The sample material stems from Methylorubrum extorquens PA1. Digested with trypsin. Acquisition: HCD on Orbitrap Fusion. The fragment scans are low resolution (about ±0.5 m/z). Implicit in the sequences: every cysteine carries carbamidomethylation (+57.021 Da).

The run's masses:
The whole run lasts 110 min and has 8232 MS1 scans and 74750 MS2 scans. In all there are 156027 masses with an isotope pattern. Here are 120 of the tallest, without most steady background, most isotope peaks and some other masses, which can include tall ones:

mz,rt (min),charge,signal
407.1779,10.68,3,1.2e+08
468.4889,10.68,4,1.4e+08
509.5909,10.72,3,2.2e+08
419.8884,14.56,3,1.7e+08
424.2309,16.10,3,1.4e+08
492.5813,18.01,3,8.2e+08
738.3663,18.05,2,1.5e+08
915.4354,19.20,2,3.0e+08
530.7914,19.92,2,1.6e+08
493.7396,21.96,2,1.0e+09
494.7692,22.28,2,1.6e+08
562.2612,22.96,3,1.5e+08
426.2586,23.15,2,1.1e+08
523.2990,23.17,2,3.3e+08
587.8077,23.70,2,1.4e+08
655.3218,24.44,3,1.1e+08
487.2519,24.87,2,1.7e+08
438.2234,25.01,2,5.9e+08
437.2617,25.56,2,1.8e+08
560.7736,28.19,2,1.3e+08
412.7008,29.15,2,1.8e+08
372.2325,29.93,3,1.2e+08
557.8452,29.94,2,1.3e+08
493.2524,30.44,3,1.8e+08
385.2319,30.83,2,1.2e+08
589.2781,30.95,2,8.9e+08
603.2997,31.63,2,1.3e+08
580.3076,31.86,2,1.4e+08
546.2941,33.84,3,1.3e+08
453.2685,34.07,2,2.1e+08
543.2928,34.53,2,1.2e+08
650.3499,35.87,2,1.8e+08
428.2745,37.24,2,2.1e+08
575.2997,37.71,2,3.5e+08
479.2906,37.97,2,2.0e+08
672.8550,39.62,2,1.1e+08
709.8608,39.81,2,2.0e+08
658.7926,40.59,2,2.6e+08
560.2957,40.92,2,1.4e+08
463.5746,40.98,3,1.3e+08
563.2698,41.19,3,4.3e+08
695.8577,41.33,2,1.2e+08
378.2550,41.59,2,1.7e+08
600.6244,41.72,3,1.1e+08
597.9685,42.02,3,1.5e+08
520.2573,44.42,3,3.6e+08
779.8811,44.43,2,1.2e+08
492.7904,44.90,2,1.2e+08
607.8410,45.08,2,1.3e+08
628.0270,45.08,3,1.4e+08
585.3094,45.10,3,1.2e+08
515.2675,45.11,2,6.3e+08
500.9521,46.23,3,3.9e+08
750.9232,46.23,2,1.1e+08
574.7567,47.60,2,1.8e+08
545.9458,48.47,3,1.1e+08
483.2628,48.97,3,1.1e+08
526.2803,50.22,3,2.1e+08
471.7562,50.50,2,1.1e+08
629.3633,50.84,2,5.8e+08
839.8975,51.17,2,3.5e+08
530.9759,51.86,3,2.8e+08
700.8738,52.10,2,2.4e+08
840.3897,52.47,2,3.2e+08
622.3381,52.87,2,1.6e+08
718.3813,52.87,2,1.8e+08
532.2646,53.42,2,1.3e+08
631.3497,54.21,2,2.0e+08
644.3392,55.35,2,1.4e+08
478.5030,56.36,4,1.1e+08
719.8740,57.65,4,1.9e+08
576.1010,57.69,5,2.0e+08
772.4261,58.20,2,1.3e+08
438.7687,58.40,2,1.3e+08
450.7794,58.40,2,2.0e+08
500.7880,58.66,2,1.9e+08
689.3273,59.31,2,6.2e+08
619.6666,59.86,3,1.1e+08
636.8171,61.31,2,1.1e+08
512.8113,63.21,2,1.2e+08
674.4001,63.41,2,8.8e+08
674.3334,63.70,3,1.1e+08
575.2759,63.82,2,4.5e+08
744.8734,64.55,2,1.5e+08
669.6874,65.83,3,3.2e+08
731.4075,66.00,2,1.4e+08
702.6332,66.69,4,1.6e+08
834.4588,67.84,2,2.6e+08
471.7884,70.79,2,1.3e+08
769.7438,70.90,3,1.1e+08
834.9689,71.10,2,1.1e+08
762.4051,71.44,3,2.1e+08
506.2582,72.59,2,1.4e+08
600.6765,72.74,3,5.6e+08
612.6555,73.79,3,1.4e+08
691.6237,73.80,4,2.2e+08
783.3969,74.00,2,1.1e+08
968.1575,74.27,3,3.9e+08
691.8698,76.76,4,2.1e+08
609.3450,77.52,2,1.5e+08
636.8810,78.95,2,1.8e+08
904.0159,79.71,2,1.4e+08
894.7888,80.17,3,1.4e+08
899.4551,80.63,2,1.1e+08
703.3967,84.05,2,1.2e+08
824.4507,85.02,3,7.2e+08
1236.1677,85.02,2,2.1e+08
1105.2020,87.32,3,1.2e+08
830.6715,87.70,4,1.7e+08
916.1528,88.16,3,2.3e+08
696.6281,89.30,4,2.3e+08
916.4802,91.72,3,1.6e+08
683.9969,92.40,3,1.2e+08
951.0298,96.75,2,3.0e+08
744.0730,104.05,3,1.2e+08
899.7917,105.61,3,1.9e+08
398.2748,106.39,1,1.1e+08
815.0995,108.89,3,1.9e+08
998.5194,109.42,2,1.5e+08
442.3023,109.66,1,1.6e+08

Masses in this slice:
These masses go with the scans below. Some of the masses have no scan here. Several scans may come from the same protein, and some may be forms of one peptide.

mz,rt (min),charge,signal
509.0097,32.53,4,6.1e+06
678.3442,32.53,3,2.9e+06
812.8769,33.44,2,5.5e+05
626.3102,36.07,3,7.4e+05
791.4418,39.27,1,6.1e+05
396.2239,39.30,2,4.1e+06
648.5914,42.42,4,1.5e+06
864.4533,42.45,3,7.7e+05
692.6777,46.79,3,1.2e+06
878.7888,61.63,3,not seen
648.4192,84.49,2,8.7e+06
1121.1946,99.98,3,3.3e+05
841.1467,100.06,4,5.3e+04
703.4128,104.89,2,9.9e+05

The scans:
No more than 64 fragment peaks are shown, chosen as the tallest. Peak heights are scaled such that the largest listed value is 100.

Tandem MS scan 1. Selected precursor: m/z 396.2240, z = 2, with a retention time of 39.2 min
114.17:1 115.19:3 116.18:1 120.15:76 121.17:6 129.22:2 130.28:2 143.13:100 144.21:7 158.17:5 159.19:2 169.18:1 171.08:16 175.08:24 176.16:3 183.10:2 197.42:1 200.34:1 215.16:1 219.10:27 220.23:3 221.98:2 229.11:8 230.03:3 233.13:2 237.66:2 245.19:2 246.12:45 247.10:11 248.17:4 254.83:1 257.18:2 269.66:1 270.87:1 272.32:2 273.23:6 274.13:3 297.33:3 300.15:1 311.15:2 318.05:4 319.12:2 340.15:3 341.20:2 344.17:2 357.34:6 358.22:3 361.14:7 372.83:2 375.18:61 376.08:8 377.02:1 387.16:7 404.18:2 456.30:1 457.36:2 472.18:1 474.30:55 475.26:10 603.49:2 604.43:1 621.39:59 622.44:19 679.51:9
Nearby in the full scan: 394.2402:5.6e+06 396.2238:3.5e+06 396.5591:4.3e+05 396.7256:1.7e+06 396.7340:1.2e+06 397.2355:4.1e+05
Possible identities:
1. GLFVEAR (confidence 99%)
From: HemY domain protein (Mchl_0749, B7KZD8, Methylorubrum extorquens)
Assignments: {"120.15": "Imm-F", "143.13": "a2", "171.08": "b2", "175.08": "y1", "229.11": "y2-NH3", "246.12": "y2", "311.15": "y5++", "318.05": "b3", "375.18": "y3", "376.08": "y3 isotope", "387.16": "precursor-H2O++", "474.30": "y4", "475.26": "y4 isotope", "621.39": "y5", "622.44": "y5 isotope"}

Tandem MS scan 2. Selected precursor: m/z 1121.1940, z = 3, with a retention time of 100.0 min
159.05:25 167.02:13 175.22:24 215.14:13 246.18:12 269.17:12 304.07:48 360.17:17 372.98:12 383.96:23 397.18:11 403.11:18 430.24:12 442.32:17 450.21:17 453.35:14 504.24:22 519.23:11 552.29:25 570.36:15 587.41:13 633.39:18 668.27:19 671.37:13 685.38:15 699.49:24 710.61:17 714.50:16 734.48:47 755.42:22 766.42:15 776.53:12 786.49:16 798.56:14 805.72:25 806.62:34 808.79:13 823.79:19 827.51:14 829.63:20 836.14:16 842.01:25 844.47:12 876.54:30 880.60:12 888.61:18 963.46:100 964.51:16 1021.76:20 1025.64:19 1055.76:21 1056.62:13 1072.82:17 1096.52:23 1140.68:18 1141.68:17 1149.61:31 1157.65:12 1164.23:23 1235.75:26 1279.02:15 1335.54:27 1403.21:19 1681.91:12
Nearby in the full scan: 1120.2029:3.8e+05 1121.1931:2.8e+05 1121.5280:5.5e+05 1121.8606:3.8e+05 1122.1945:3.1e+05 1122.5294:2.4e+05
Possible identities:
1. LAPSVTWANEAVLEAQCADGEWSAATETVER (confidence 99%)
From: HemY domain protein (Mchl_0749, B7KZD8, Methylorubrum extorquens)
Assignments: {"159.05": "Imm-W", "175.22": "y1", "304.07": "y2", "403.11": "y3", "450.21": "b5-H2O", "504.24": "y4", "633.39": "y5", "734.48": "y6", "755.42": "b7", "876.54": "y8", "963.46": "y9", "964.51": "y9 isotope", "1140.68": "b11", "1141.68": "b11 isotope", "1149.61": "y10", "1279.02": "b24++", "1335.54": "y12", "1681.91": "y15"}

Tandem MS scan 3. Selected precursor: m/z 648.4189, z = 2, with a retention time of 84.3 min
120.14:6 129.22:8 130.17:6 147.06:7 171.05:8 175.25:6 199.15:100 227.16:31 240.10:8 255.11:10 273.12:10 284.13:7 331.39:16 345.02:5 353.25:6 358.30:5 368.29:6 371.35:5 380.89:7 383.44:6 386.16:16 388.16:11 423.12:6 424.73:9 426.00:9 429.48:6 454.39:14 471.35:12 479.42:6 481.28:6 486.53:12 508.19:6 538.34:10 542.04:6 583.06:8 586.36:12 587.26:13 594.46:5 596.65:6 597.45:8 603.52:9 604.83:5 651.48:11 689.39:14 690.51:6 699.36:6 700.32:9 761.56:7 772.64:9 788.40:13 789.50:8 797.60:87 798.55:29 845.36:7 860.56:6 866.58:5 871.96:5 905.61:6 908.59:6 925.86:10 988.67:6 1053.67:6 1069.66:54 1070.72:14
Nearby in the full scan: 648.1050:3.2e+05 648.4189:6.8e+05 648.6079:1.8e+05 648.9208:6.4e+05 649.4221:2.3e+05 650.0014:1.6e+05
Possible identities:
1. LLGSQPLTLLLK (confidence 99%)
From: HemY domain protein (Mchl_0749, B7KZD8, Methylorubrum extorquens)
Assignments: {"129.22": "y1-H2O", "147.06": "y1", "199.15": "a2", "227.16": "b2", "284.13": "b3", "353.25": "b4-H2O", "371.35": "b4", "454.39": "y8-H2O++", "471.35": "a5", "481.28": "b5-H2O", "486.53": "y4", "583.06": "y11-H2O++", "587.26": "y5", "700.32": "y6", "797.60": "y7", "798.55": "y7 isotope", "905.61": "b9-H2O", "908.59": "y8-NH3", "1069.66": "y10", "1070.72": "y10 isotope"}

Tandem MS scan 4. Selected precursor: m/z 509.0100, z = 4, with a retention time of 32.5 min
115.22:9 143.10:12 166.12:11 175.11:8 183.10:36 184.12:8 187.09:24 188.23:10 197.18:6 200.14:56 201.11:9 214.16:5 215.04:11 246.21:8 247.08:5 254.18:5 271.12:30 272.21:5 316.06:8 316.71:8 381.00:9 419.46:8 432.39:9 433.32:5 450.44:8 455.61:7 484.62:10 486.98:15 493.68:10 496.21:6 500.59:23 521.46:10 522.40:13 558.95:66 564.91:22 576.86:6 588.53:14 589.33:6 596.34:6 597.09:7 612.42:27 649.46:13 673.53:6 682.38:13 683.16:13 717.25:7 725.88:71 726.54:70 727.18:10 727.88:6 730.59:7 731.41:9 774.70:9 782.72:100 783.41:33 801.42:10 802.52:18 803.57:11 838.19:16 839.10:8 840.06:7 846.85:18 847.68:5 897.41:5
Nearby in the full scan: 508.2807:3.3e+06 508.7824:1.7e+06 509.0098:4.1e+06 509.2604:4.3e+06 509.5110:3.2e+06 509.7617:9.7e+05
Possible identities:
1. AQAAQISGDRDAAEQAFKR (confidence 99%)
From: HemY domain protein (Mchl_0749, B7KZD8, Methylorubrum extorquens)
Assignments: {"175.11": "y1", "183.10": "b2-NH3", "200.14": "b2", "254.18": "b3-NH3", "271.12": "b3", "432.39": "y3-H2O", "450.44": "y3", "521.46": "y4", "564.91": "y15+++", "588.53": "y16+++", "596.34": "y10++", "649.46": "y5", "673.53": "y12-H2O++", "682.38": "y12++", "725.88": "y13++", "782.72": "y14++", "783.41": "b16-H2O++", "846.85": "y15++"}

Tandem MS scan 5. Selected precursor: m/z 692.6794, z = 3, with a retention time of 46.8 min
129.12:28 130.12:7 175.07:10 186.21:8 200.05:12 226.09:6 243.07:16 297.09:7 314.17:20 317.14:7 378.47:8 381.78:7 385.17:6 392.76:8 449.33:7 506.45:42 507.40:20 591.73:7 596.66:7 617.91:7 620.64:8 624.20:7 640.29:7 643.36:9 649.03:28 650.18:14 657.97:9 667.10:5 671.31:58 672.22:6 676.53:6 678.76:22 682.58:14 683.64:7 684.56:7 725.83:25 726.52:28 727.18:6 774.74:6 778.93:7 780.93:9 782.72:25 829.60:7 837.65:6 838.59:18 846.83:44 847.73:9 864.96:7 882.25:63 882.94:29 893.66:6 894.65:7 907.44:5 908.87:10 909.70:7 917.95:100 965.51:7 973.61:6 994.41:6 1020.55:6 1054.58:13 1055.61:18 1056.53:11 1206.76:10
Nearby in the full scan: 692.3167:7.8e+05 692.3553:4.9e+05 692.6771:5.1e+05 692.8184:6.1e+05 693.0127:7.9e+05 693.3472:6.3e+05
Against scan 4, the neutral mass is about 43.01 Da heavier. Recurring here: that scan's y1, y12++, y13++, y14++ and y15++. Shifted by that mass: that scan's b2 to 243.07, b3 to 314.17.
Possible identities:
1. (carb)-AQAAQISGDRDAAEQAFKR (confidence 80%)
From: HemY domain protein (Mchl_0749, B7KZD8, Methylorubrum extorquens), if the peptide is right
Assignments: {"175.07": "y1", "243.07": "b2", "297.09": "b3-NH3", "314.17": "b3", "385.17": "b4", "682.58": "y12++", "725.83": "y13++", "782.72": "y14++", "846.83": "y15++", "882.25": "y16++", "908.87": "y17-NH3++ or y17-H2O++", "917.95": "y17++"}

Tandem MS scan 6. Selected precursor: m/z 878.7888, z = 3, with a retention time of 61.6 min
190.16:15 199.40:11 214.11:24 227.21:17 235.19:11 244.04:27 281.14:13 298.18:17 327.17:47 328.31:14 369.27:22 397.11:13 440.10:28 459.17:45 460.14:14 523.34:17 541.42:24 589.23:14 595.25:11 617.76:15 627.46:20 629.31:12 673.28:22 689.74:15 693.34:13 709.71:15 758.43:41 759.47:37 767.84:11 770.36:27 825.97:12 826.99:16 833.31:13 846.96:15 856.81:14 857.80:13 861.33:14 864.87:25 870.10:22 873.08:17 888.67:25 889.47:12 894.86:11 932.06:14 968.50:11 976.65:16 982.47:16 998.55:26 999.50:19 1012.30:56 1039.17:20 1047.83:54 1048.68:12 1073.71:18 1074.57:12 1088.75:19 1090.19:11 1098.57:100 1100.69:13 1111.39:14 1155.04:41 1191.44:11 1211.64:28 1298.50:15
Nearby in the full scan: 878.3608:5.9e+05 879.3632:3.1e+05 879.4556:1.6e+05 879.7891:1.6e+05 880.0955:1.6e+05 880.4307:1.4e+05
Possible identities:
1. (carb)-AVLLTAAAQRHEAGEPDTATEQALK (confidence 40%)
From: HemY domain protein (Mchl_0749, B7KZD8, Methylorubrum extorquens), if the peptide is right
Assignments: {"214.11": "b2", "327.17": "b3", "440.10": "b4", "459.17": "y4", "460.14": "y4 isotope", "523.34": "b5-H2O", "541.42": "b5", "770.36": "y22+++", "861.33": "y8", "873.08": "precursor-H2O+++", "976.65": "y18++ or y9", "1012.30": "y19++", "1047.83": "y20++", "1073.71": "y10", "1074.57": "y10 isotope", "1088.75": "b21++", "1155.04": "y22++"}

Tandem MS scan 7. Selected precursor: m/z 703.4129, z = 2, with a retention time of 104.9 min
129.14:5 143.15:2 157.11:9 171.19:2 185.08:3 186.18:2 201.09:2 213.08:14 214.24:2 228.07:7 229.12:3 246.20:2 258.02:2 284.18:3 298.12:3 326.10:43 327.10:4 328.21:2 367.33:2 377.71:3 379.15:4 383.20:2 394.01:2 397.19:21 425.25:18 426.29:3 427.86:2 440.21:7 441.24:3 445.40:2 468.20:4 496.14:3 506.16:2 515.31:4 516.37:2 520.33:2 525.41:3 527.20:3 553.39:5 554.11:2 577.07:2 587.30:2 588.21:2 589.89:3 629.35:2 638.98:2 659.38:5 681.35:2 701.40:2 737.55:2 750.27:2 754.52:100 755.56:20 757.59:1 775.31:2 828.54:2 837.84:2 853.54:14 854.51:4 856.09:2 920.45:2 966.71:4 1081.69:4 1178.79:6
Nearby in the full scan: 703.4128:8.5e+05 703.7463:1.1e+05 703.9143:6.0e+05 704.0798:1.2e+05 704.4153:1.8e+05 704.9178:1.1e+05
Possible identities:
1. (carb)-LAPDLVPAAVIAGR (confidence 90%)
From: HemY domain protein (Mchl_0749, B7KZD8, Methylorubrum extorquens)
Assignments: {"129.14": "a1", "157.11": "b1", "228.07": "b2", "377.71": "y8++", "440.21": "b4", "441.24": "b4 isotope", "515.31": "y5", "525.41": "a5", "553.39": "b5", "589.89": "y12++", "754.52": "y8", "755.56": "y8 isotope", "853.54": "y9", "854.51": "y9 isotope", "966.71": "y10", "1081.69": "y11", "1178.79": "y12"}

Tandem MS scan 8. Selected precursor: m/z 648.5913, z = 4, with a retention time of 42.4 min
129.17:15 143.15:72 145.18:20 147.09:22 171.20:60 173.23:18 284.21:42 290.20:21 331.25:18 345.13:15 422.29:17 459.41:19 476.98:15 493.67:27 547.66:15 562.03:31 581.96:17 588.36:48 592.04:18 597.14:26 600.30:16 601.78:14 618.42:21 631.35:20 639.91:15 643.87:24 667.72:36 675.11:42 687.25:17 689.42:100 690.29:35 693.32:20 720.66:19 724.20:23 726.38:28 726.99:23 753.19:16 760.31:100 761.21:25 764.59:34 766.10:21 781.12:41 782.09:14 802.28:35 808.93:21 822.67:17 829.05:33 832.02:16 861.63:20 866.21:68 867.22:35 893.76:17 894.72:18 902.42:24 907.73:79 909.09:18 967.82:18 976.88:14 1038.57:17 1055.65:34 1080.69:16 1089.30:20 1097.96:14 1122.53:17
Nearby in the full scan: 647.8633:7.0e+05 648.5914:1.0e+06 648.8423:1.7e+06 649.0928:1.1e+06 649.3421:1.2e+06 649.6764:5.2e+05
Possible identities:
1. AVLLTAAAQRHEAGEPDTATEQALK (confidence 99%)
From: HemY domain protein (Mchl_0749, B7KZD8, Methylorubrum extorquens)
Assignments: {"143.15": "a2", "147.09": "y1", "171.20": "b2", "284.21": "b3", "331.25": "y3", "459.41": "y4", "588.36": "y5", "601.78": "y11++", "631.35": "b12++", "675.11": "y19+++", "689.42": "y6", "690.29": "y6 isotope", "760.31": "y7 or b15++", "808.93": "b16++", "861.63": "y8", "866.21": "b17++", "907.73": "b18-H2O++", "1038.57": "y20-H2O++", "1097.96": "y21++"}

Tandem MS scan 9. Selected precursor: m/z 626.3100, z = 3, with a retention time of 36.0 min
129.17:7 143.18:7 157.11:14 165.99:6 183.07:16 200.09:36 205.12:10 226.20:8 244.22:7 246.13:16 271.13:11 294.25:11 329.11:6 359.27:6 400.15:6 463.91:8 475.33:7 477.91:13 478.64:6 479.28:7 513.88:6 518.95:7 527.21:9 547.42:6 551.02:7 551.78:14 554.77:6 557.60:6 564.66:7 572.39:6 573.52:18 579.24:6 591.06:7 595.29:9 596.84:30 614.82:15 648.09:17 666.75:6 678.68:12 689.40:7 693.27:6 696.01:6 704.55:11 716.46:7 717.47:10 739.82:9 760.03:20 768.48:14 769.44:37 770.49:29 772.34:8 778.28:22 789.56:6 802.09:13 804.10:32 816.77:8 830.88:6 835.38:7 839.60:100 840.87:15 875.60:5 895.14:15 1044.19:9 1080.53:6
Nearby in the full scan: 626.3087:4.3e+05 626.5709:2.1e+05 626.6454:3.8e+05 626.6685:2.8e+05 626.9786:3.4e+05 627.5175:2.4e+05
Against scan 4, the neutral mass is about 156.10 Da lighter. The peaks in common include scan 4's b2 and b3. Moved by the same mass, divided by the ion's charge: scan 4's y3 to 294.25 (y2 here), y13++ to 648.09 (y12++ here), y14++ to 704.55 (y13++ here), y15++ to 768.48 (y14++ here).
Possible identities:
1. AQAAQISGDRDAAEQAFK (confidence 99%)
From: HemY domain protein (Mchl_0749, B7KZD8, Methylorubrum extorquens)
Assignments: {"129.17": "y1-H2O", "183.07": "b2-NH3 or y3++", "200.09": "b2", "271.13": "b3", "294.25": "y2", "475.33": "y4-H2O", "595.29": "y11-H2O++", "596.84": "y17-H2O+++", "648.09": "y12++", "693.27": "y6", "704.55": "y13++", "768.48": "y14++", "804.10": "y15++", "839.60": "y16++"}

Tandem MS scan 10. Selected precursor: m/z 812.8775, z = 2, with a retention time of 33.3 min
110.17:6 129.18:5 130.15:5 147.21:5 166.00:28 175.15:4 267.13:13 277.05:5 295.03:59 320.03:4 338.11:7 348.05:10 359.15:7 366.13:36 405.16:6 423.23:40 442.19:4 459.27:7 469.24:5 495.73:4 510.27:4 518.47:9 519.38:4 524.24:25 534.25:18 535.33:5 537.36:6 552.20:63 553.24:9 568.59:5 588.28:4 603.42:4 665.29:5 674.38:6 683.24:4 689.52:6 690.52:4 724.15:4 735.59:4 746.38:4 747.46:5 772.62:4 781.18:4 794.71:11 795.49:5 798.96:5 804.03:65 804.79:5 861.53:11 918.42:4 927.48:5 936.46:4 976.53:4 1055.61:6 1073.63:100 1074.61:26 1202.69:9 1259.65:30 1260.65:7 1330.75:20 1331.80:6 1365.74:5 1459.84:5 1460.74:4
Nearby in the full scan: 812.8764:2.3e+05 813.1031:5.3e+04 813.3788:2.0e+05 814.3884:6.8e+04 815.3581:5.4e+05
Against scan 8, this peptide measures about 966.60 Da lighter. Recurring here: scan 8's y1, y4, y5, y6 and y8.
Possible identities:
1. (fo)-HEAGEPDTATEQALK (confidence 90%)
From: HemY domain protein (Mchl_0749, B7KZD8, Methylorubrum extorquens)
Assignments: {"110.17": "Imm-H", "129.18": "y1-H2O", "147.21": "y1", "166.00": "b1", "267.13": "a2", "277.05": "b2-H2O", "295.03": "b2", "338.11": "a3", "348.05": "b3-H2O", "366.13": "b3", "405.16": "b4-H2O", "423.23": "b4", "459.27": "y4", "524.24": "a5", "534.25": "b5-H2O", "535.33": "b5-H2O isotope", "537.36": "y10++", "552.20": "b5", "553.24": "b5 isotope", "588.28": "y5", "689.52": "y6", "746.38": "b7-H2O", "804.03": "precursor-H2O++", "861.53": "y8", "918.42": "b9-H2O", "936.46": "b9", "976.53": "y9", "1055.61": "y10-H2O", "1073.63": "y10", "1074.61": "y10 isotope", "1202.69": "y11", "1259.65": "y12", "1260.65": "y12 isotope", "1330.75": "y13", "1331.80": "y13 isotope", "1459.84": "y14"}

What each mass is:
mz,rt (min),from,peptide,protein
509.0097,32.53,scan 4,AQAAQISGDRDAAEQAFKR,HemY domain protein (B7KZD8)
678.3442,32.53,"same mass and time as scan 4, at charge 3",AQAAQISGDRDAAEQAFKR,HemY domain protein (B7KZD8)
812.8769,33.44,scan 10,(fo)-HEAGEPDTATEQALK,HemY domain protein (B7KZD8)
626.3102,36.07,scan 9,AQAAQISGDRDAAEQAFK,HemY domain protein (B7KZD8)
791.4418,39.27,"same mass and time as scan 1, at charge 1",GLFVEAR,HemY domain protein (B7KZD8)
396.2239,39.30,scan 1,GLFVEAR,HemY domain protein (B7KZD8)
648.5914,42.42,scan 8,AVLLTAAAQRHEAGEPDTATEQALK,HemY domain protein (B7KZD8)
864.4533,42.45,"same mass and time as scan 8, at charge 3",AVLLTAAAQRHEAGEPDTATEQALK,HemY domain protein (B7KZD8)
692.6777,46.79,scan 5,(carb)-AQAAQISGDRDAAEQAFKR (uncertain),"HemY domain protein (B7KZD8), if the peptide is right"
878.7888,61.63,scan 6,(carb)-AVLLTAAAQRHEAGEPDTATEQALK (only a guess),"HemY domain protein (B7KZD8), if the peptide is right"
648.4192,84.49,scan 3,LLGSQPLTLLLK,HemY domain protein (B7KZD8)
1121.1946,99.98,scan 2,LAPSVTWANEAVLEAQCADGEWSAATETVER,HemY domain protein (B7KZD8)
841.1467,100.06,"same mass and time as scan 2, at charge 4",LAPSVTWANEAVLEAQCADGEWSAATETVER,HemY domain protein (B7KZD8)
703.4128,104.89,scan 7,(carb)-LAPDLVPAAVIAGR,HemY domain protein (B7KZD8)

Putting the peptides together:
- Scans 1, 2, 3, 4, 7, 8, 9 and 10: 8 peptides of HemY domain protein (Mchl_0749, B7KZD8, Methylorubrum extorquens). These scans cover residues 113-143, 157-163, 181-211, 228-252 and 256-269 of its 511 residues. Scans 5 and 6 may belong here too.